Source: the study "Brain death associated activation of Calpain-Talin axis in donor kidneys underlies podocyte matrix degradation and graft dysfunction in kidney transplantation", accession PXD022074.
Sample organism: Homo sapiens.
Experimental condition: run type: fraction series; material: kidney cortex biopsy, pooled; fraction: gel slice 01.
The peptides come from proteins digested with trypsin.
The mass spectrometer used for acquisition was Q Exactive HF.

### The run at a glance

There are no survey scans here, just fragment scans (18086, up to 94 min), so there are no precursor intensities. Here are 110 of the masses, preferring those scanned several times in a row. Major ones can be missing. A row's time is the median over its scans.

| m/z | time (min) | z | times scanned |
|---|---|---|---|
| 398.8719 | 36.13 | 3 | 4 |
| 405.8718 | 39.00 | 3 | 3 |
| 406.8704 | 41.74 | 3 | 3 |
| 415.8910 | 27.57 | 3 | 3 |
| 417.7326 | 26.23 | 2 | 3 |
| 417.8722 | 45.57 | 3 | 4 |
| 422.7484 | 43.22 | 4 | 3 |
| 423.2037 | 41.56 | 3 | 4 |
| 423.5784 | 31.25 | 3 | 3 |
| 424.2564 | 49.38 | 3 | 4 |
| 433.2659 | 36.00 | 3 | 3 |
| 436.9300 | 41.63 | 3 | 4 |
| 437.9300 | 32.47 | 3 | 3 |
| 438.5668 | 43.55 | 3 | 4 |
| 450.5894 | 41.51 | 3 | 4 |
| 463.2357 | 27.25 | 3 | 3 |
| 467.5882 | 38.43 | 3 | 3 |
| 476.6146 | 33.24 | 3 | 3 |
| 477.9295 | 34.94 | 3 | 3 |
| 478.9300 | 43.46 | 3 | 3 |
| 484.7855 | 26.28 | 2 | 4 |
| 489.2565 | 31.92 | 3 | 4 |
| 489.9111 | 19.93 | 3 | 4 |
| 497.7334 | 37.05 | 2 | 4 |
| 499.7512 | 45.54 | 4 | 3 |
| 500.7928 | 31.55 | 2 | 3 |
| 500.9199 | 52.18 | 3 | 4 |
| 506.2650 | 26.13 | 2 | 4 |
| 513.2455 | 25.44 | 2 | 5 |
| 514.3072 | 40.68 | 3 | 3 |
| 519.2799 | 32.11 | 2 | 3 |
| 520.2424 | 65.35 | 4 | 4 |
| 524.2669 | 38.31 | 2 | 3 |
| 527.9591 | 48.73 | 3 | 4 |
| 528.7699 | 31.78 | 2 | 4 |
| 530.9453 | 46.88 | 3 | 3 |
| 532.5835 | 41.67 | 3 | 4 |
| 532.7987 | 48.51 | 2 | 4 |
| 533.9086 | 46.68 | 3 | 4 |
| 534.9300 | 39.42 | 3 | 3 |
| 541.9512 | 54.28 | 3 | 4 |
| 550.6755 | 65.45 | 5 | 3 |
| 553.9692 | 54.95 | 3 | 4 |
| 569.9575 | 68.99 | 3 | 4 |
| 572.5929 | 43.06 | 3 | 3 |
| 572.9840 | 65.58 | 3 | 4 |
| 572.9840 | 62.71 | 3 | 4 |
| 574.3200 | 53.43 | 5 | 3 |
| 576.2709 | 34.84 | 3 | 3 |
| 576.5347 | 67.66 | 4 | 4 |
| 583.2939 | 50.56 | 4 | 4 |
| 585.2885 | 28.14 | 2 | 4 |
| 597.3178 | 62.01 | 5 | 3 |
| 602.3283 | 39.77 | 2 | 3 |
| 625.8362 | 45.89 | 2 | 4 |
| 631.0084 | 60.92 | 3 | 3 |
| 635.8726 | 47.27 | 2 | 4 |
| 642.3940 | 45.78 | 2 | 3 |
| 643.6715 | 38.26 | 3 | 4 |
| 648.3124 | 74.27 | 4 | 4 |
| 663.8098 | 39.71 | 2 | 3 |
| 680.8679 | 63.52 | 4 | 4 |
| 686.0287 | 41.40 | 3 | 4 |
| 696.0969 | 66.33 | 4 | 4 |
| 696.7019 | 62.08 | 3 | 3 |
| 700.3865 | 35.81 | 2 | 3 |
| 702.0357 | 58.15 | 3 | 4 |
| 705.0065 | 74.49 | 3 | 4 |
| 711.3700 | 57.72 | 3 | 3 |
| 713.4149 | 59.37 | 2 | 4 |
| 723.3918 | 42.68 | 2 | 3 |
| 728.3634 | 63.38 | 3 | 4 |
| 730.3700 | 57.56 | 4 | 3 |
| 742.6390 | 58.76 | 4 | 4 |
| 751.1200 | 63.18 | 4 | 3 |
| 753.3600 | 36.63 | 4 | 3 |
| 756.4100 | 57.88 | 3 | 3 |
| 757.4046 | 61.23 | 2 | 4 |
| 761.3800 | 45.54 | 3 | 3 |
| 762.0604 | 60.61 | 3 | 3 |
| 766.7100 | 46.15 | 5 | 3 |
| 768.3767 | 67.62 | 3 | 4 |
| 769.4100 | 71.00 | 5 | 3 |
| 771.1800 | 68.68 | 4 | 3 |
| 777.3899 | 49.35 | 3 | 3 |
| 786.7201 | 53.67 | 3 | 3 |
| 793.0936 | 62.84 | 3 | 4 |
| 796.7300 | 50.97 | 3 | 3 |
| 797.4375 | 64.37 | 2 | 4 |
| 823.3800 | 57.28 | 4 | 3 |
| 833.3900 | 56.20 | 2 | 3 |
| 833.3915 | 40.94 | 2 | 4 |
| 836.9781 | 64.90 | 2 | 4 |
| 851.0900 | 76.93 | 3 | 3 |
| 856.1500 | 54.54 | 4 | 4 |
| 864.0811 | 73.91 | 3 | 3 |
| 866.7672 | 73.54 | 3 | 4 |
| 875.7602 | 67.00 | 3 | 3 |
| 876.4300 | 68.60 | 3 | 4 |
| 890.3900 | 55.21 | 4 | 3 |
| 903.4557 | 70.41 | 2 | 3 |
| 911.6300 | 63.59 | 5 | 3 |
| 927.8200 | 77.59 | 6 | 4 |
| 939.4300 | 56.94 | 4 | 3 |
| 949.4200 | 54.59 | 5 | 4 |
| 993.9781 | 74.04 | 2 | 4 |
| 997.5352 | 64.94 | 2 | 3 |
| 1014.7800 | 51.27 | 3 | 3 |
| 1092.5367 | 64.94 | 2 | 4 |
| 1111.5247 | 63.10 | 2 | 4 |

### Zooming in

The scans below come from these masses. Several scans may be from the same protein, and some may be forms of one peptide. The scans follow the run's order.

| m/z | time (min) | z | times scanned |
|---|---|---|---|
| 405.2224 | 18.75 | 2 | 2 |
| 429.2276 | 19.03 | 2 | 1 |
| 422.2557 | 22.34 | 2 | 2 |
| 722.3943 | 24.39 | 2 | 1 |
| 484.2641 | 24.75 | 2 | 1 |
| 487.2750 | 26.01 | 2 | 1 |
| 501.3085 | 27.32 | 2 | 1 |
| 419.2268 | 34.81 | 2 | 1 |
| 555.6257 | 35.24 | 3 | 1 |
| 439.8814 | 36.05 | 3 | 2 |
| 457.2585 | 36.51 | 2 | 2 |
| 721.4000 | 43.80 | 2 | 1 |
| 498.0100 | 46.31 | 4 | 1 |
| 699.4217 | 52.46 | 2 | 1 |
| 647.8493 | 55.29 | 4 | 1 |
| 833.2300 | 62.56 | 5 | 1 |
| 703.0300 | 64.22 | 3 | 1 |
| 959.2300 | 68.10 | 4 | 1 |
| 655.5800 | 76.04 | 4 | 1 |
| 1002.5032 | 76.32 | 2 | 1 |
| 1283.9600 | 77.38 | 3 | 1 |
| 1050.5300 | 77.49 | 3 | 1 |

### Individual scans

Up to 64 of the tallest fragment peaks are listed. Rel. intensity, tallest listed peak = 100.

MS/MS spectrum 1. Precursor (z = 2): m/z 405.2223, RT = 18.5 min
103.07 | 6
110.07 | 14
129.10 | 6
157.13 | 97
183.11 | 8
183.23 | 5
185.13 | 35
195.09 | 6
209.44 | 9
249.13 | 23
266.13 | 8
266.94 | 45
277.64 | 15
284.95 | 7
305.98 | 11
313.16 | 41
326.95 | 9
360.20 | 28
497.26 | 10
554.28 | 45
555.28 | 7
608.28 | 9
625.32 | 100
Assignments: y3 +QGR = 360.20 | y4 +H = 497.26 | y4²⁺ = 249.13 | y5 +G = 554.28 | y5²⁺ = 277.64 | y6 +A = 625.32 | y6²⁺ = 313.16 | b2 +AL = 185.13 | y6-NH3 = 608.28 | a2 = 157.13 | int. GH = 195.09 | int. HQ = 266.13 | imm(H) = 110.07
First choice: ALAGHQGR
Estimated confidence: firm, 99%

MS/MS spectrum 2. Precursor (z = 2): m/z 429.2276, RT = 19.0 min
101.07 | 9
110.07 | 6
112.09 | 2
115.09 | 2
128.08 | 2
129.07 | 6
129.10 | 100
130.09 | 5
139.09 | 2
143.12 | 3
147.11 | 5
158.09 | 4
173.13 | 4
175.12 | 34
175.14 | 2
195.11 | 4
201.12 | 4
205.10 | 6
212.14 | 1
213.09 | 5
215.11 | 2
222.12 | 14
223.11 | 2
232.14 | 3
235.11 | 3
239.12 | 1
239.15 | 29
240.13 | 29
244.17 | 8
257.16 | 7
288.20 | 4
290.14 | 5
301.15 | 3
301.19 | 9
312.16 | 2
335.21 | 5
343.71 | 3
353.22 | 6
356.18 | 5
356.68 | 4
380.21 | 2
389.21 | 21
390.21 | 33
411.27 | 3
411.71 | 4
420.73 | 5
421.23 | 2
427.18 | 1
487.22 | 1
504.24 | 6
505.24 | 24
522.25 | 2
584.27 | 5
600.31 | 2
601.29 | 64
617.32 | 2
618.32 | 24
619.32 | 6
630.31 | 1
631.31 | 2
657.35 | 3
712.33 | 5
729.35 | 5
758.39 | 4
Assignments: y1 +R = 175.12 | y2 +D = 290.14 | y3 +V = 389.21 | y4 +D = 504.24 | y5 +P = 601.29 | y5²⁺ = 301.15 | y6 +Q = 729.35 | b2 +KQ = 257.16 | y1-NH3 = 158.09 | y5-NH3 = 584.27 | y6-NH3 = 712.33 | y6-H2O²⁺ = 356.18 | b2-H2O = 239.15 | b2-NH3 = 240.13 | int. PDV = 312.16 | int. PDVD = 427.18 | imm(Q) = 101.07 | imm(R-NH3) = 112.09
First choice: KQPDVDR
Estimated confidence: firm, 99%

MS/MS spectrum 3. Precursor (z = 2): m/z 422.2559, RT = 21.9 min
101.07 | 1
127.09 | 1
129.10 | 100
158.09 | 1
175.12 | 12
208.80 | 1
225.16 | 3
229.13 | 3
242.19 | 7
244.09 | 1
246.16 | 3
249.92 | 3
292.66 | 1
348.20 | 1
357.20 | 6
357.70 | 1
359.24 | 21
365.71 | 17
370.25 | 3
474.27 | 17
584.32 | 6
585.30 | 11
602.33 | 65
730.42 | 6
Assignments: y1 +R = 175.12 | y2 +A = 246.16 | y3 +I = 359.24 | y4 +D = 474.27 | y5 +Q = 602.33 | y6 +K = 730.42 | y6²⁺ = 365.71 | b2 +LK = 242.19 | b3 +Q = 370.25 | y1-NH3 = 158.09 | y2-NH3 = 229.13 | y5-H2O = 584.32 | y5-NH3 = 585.30 | y5-H2O²⁺ = 292.66 | y6-NH3²⁺ = 357.20 | b2-NH3 = 225.16 | int. QD = 244.09 | imm(Q) = 101.07
First choice: LKQDIAR
Estimated confidence: firm, 99%

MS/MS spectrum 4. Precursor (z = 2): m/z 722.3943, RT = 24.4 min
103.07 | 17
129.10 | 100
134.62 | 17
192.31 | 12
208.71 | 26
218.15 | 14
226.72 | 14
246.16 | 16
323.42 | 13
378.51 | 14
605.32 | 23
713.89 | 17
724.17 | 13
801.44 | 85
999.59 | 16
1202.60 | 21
Assignments: y2 +AK = 218.15 | y6 = 605.32 | y8 +PV = 801.44 | y12 = 1202.60 | y1-H2O = 129.10 | p-NH3²⁺ = 713.89
First choice: KLANSEPVGTQTAK
Estimated confidence: good, 90%

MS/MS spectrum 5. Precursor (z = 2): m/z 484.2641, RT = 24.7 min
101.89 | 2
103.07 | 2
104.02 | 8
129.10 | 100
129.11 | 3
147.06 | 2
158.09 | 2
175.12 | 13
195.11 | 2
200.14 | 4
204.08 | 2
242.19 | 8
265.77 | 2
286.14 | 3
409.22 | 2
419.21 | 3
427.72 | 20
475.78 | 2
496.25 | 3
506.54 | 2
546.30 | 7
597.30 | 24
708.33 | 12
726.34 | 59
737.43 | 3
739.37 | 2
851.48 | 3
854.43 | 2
Assignments: y1 +R = 175.12 | y3 +SF = 409.22 | y4 +S = 496.25 | y5 +T = 597.30 | y6 +E = 726.34 | y7 +K = 854.43 | y7²⁺ = 427.72 | b2 +LK = 242.19 | y1-NH3 = 158.09 | y6-H2O = 708.33 | y7-NH3²⁺ = 419.21 | imm(R) = 129.11
First choice: LKETSSFR
Estimated confidence: firm, 99%

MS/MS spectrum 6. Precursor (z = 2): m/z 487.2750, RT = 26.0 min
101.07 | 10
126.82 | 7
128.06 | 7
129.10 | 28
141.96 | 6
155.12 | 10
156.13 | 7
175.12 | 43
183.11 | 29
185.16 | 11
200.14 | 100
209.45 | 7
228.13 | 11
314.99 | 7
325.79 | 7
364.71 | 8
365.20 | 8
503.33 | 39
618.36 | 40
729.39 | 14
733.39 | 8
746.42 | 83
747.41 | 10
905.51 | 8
Assignments: y1 +R = 175.12 | y4 +SIK = 503.33 | y5 +D = 618.36 | y6 +Q = 746.42 | b2 +NL = 228.13 | y6-NH3 = 729.39 | y6-H2O²⁺ = 364.71 | a2 = 200.14 | imm(Q) = 101.07
First choice: NLQDSIKR
Estimated confidence: firm, 98%

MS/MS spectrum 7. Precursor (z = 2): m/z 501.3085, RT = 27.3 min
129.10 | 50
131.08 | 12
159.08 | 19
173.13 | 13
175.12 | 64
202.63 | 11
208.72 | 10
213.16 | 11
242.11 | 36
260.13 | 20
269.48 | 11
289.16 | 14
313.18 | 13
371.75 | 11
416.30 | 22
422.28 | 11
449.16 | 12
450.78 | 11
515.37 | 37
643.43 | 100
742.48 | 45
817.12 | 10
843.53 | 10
Assignments: y1 +R = 175.12 | y3 +LK = 416.30 | y4 +V = 515.37 | y5 +Q = 643.43 | y6 +V = 742.48 | y6²⁺ = 371.75 | y7 +T = 843.53 | y7²⁺ = 422.28 | y8²⁺ +G = 450.78 | b2 +TG = 159.08 | b3 +T = 260.13 | b3-H2O = 242.11 | a2 = 131.08 | int. VL = 213.16
First choice: TGTVQVLKR
Estimated confidence: firm, 99%

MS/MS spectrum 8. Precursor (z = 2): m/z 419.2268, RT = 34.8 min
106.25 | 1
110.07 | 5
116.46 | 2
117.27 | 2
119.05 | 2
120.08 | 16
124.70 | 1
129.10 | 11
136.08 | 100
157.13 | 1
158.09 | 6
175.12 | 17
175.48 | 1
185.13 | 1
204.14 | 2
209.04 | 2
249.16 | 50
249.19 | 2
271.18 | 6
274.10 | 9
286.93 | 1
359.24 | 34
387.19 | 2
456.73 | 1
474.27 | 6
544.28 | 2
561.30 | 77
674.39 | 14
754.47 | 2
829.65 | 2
Assignments: y1 +R = 175.12 | y3 +AL = 359.24 | y4 +D = 474.27 | y5 +S = 561.30 | y6 +I = 674.39 | y1-NH3 = 158.09 | y2-NH3 = 271.18 | y5-NH3 = 544.28 | a2 = 249.16 | int. AL-CO = 157.13 | int. AL = 185.13 | int. SDA = 274.10 | int. ISDA = 387.19 | imm(Y) = 136.08
First choice: YISDALR
Estimated confidence: firm, 98%

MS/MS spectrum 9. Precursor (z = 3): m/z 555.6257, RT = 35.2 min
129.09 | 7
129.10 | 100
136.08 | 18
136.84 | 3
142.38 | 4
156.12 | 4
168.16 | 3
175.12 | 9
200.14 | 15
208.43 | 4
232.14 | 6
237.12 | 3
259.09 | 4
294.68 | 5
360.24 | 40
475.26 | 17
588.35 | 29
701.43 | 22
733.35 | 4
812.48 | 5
Assignments: y1 +R = 175.12 | y2 +G = 232.14 | y3 +K = 360.24 | y4 +D = 475.26 | y5 +L = 588.35 | y5²⁺ = 294.68 | y6 +L = 701.43 | b2 +AK = 200.14 | int. EE = 259.09 | imm(Y) = 136.08
First choice: AKEETYNQLLDKGR
Estimated confidence: firm, 99%

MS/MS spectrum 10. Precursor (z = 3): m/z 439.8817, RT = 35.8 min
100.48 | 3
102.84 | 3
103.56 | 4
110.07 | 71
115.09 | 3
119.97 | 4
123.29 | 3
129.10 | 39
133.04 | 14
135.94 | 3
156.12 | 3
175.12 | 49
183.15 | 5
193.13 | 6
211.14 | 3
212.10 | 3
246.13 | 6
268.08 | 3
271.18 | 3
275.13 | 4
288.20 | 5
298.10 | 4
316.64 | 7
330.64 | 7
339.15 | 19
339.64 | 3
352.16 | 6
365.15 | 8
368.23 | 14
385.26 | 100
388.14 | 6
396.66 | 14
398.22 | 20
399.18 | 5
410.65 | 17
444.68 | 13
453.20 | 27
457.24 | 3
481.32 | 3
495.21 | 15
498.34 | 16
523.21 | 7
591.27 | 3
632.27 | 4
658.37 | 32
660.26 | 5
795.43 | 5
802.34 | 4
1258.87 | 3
Assignments: y1 +R = 175.12 | y2 +L = 288.20 | y5 +PLC[Carbamidomethyl] = 658.37 | b7 = 660.26 | y2-NH3 = 271.18 | imm(C(cam)) = 133.04
First choice: SAM[Oxidation]PADAPLC[Carbamidomethyl]LR
Estimated confidence: speculative, 35%

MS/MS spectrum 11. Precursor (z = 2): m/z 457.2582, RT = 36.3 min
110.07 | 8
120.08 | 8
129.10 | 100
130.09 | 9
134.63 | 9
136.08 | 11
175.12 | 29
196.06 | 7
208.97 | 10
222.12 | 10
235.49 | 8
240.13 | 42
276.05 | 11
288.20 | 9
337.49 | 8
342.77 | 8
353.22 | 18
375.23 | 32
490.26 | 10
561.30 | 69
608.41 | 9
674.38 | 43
Assignments: y1 +R = 175.12 | y2 +L = 288.20 | y3 +S = 375.23 | y4 +D = 490.26 | y5 +A = 561.30 | y6 +L = 674.38 | b2 +[Gln->pyro-Glu]-QK = 240.13 | b3 +L = 353.22 | b2-H2O = 222.12
First choice: [Gln->pyro-Glu]-QKLADSLR
Estimated confidence: firm, 99%

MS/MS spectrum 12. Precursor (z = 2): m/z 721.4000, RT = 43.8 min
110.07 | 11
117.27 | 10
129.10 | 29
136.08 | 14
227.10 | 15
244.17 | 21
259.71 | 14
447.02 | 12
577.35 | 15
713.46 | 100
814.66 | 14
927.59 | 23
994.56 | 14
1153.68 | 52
Assignments: y6 = 713.46 | y8 +TL = 927.59 | y10 +PE = 1153.68 | y10²⁺ = 577.35 | int. PE = 227.10
First choice: GGSSPETLPSLLKR
Estimated confidence: tentative, 60%

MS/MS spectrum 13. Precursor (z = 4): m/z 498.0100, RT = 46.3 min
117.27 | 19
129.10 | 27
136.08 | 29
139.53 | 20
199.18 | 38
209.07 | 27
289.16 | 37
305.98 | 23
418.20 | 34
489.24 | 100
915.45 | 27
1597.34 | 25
Assignments: y3 +GGR = 289.16 | y4 +E = 418.20 | y5 +A = 489.24 | a2 = 199.18
First choice: LLDDRKATVDMLQAEGGR as its M+1 isotope
Estimated confidence: tentative, 55%

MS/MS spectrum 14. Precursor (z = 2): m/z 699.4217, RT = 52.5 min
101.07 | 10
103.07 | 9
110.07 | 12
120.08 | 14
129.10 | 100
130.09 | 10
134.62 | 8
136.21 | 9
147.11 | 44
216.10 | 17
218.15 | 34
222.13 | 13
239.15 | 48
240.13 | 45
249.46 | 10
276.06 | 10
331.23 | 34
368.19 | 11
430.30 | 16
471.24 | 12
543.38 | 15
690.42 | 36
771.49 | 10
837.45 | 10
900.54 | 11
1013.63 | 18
Assignments: y1 +K = 147.11 | y2 +A = 218.15 | y3 +L = 331.23 | y4 +V = 430.30 | y5 +L = 543.38 | y7 +DI = 771.49 | y8 +E = 900.54 | y9 +L = 1013.63 | y1-H2O = 129.10 | y1-NH3 = 130.09 | b2-H2O = 239.15 | b2-NH3 = 240.13 | b3-NH3 = 368.19 | b7-H2O = 837.45 | a1 = 101.07 | p-H2O²⁺ = 690.42
First choice: QKQLEDILVLAK
Estimated confidence: firm, 99%

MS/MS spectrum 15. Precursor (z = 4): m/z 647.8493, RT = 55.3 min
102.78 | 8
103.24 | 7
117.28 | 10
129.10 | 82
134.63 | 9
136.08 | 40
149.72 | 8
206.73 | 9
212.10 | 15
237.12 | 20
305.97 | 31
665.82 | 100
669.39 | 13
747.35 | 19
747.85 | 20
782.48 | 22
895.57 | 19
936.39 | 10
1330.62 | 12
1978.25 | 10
Assignments: y11 = 1330.62 | y11²⁺ = 665.82 | y12²⁺ +Y = 747.35 | b7 = 669.39 | b8 +L = 782.48 | b9 +L = 895.57 | y1-H2O = 129.10 | int. PN = 212.10 | imm(Y) = 136.08 | y12²⁺ M+1 = 747.85
First choice: VKEALAGLLVTYPNSQEAENWKK
Estimated confidence: tentative, 60%

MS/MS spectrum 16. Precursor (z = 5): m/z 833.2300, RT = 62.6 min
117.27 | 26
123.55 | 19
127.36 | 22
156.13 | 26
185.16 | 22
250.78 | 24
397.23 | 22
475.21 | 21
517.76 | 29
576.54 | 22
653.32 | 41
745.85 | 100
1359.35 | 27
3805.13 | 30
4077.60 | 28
Assignments: b8²⁺ = 517.76 | b11²⁺ +EAA = 653.32 | b13²⁺ +QG = 745.85
First choice: RQQHEQLNEAAQGILTGPGDVSLSTSQVQKELQSINQK as its M+2 isotope
Estimated confidence: speculative, 20%
Lower-ranked matches: RQQHEQLNEAAQGILTGPGDVSLSTSQVQKELQSIN[Deamidated]QK as its M+1 isotope - speculative, 15%; RQQHEQLNEAAQGILTGPGDVSLSTSQVQKELQSINQ[Deamidated]K as its M+1 isotope - speculative, 5%; RQQHEQLNEAAQGILTGPGDVSLSTSQ[Deamidated]VQKELQSINQK as its M+1 isotope - speculative, 5%
The 1 Da shift has two readings: isotope or deamidation.

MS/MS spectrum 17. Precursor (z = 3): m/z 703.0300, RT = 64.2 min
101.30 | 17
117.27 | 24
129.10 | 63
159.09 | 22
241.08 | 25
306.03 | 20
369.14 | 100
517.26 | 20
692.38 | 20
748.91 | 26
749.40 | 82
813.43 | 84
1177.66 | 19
Assignments: y11²⁺ = 692.38 | y12²⁺ +L = 748.91 | y13²⁺ +E = 813.43 | b2 +[Gln->pyro-Glu]-QE = 241.08 | b3 +Q = 369.14 | y1-H2O = 129.10
First choice: [Gln->pyro-Glu]-QEQLELTLGRVEDFYRK
Estimated confidence: good, 90%

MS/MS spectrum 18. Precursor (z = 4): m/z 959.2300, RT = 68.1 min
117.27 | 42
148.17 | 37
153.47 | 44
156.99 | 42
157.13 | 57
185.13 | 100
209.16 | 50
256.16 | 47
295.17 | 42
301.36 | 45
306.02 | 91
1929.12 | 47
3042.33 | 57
Assignments: b2 +AL = 185.13 | b3 +A = 256.16 | a2 = 157.13
First choice: ALALDEAVSQSTQITEFHDKIEPM[Oxidation]LETLENLSSR as its M+2 isotope
Estimated confidence: tentative, 40%
Lower-ranked matches: ALALDEAVSQSTQITEFHDKIEPM[Oxidation]LETLEN[Deamidated]LSSR as its M+1 isotope - speculative, 10%; ALALDEAVSQSTQITEFHDKIEP[Oxidation]MLETLENLSSR as its M+2 isotope - speculative, 5%

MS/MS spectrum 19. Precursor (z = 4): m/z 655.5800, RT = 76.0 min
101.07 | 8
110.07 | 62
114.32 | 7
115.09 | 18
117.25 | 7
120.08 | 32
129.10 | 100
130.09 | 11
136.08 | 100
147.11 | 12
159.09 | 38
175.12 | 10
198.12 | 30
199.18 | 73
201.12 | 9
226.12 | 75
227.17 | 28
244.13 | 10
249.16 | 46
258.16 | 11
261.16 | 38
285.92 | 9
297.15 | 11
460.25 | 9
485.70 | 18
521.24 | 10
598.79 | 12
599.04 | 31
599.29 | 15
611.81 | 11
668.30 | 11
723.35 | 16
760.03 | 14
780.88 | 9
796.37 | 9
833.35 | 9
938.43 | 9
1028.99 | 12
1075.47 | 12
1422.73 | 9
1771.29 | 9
Assignments: y1 +K = 147.11 | y2 +N = 261.16 | y4 +ME = 521.24 | y5 +F = 668.30 | y6 +Q = 796.37 | y10²⁺ = 611.81 | y12 +LS = 1422.73 | b2 +LL = 227.17 | b10²⁺ = 598.79 | y1-H2O = 129.10 | y1-NH3 = 130.09 | y2-NH3 = 244.13 | a2 = 199.18 | int. PQA = 297.15 | imm(Q) = 101.07 | imm(H) = 110.07 | imm(F) = 120.08 | b10²⁺ M+1 = 599.29
First choice: LLPQAEMFEHLSGKLQQFMENK as its M+1 isotope
Estimated confidence: fair, 65%
Lower-ranked matches: LLPQ[Deamidated]AEMFEHLSGKLQQFMENK - speculative, 10%; LLPQAEMFEHLSGKLQ[Deamidated]QFMENK - speculative, 10%
The 1 Da shift has two readings: isotope or deamidation.

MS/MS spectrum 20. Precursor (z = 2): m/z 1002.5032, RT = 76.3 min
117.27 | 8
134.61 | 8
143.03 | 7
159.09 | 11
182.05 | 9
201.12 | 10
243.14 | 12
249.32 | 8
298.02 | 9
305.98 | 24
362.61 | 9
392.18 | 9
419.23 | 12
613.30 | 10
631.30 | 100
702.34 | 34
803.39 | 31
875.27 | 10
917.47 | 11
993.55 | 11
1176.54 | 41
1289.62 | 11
Assignments: y4 = 419.23 | y6 +PD = 631.30 | y7 +A = 702.34 | y8 +T = 803.39 | y11 +MEI = 1176.54 | y12 +I = 1289.62 | y6-H2O = 613.30 | int. SL = 201.12
First choice: GTSLENLIMEITAPDSQGK
Estimated confidence: good, 90%

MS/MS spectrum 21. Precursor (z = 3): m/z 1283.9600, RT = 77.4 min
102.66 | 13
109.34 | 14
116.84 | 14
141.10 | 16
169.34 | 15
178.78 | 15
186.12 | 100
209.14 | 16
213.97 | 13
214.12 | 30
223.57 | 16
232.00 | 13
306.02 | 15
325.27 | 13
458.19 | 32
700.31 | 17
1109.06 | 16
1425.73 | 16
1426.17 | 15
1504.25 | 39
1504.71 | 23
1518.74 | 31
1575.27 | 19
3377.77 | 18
Assignments: no assignments
First choice: no reliable match

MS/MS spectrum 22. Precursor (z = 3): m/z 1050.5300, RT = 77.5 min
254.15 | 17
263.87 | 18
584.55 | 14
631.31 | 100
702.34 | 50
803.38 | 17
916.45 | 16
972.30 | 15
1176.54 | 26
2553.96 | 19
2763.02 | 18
Assignments: y6 = 631.31 | y7 +A = 702.34 | y8 +T = 803.38 | y11 +MEI = 1176.54 | b3-H2O = 254.15
First choice: GTLVEEINC[Carbamidomethyl]KGTSLENLIMEITAPDSQGK as its M+2 isotope
Estimated confidence: tentative, 50%

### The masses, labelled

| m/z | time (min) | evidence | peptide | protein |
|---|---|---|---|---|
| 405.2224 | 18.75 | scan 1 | ALAGHQGR | MACF1 |
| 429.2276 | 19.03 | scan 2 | KQPDVDR | MACF1 |
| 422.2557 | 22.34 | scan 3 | LKQDIAR | MACF1 |
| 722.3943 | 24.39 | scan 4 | KLANSEPVGTQTAK | MACF1 |
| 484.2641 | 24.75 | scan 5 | LKETSSFR | MACF1 |
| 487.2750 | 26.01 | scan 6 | NLQDSIKR | MACF1 |
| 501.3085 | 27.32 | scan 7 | TGTVQVLKR | MACF1 |
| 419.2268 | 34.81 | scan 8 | YISDALR | MACF1 (or a close relative) |
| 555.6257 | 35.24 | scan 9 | AKEETYNQLLDKGR | MACF1 |
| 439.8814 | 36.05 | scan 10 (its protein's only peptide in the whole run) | SAM[Oxidation]PADAPLC[Carbamidomethyl]LR (only a guess) | FMOD, if the peptide is right (rests on one peptide) |
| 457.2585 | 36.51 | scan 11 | [Gln->pyro-Glu]-QKLADSLR | SPTAN1 |
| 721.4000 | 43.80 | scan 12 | GGSSPETLPSLLKR (uncertain) | MACF1, if the peptide is right |
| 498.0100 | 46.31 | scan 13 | LLDDRKATVDMLQAEGGR as its M+1 isotope (uncertain) | MACF1, if the peptide is right |
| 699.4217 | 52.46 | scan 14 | QKQLEDILVLAK | MACF1 |
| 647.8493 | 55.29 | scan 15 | VKEALAGLLVTYPNSQEAENWKK (uncertain) | MACF1, if the peptide is right |
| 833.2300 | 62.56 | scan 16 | RQQHEQLNEAAQGILTGPGDVSLSTSQVQKELQSINQK as its M+2 isotope (only a guess) | MACF1, if the peptide is right |
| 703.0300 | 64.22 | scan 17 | [Gln->pyro-Glu]-QEQLELTLGRVEDFYRK | MACF1 |
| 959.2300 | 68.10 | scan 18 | ALALDEAVSQSTQITEFHDKIEPM[Oxidation]LETLENLSSR as its M+2 isotope (only a guess) | MACF1, if the peptide is right |
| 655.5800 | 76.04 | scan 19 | LLPQAEMFEHLSGKLQQFMENK as its M+1 isotope (uncertain) | MACF1 |
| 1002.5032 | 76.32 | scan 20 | GTSLENLIMEITAPDSQGK | MACF1 |
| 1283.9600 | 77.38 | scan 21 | no label | - |
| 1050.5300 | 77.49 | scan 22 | GTLVEEINC[Carbamidomethyl]KGTSLENLIMEITAPDSQGK as its M+2 isotope (uncertain) | MACF1, if the peptide is right |

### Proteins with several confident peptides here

- Scans 1, 2, 3, 4, 5, 6, 7, 8, 9, 14, 17, 19 and 20: 13 peptides of Microtubule-actin cross-linking factor 1, isoforms 1/2/3/4/5 (MACF1, Q9UPN3). These scans cover residues 668-675, 804-811, 1405-1411, 3636-3643, 4158-4164, 4219-4240, 4390-4408, 5225-5241, 5445-5456, 5475-5488, 6384-6397, 6715-6723 and 6933-6939 of its 7388 residues. 1 of the peptides could also come from a close relative. Scans 12, 13, 15, 16, 18 and 22 may belong here too.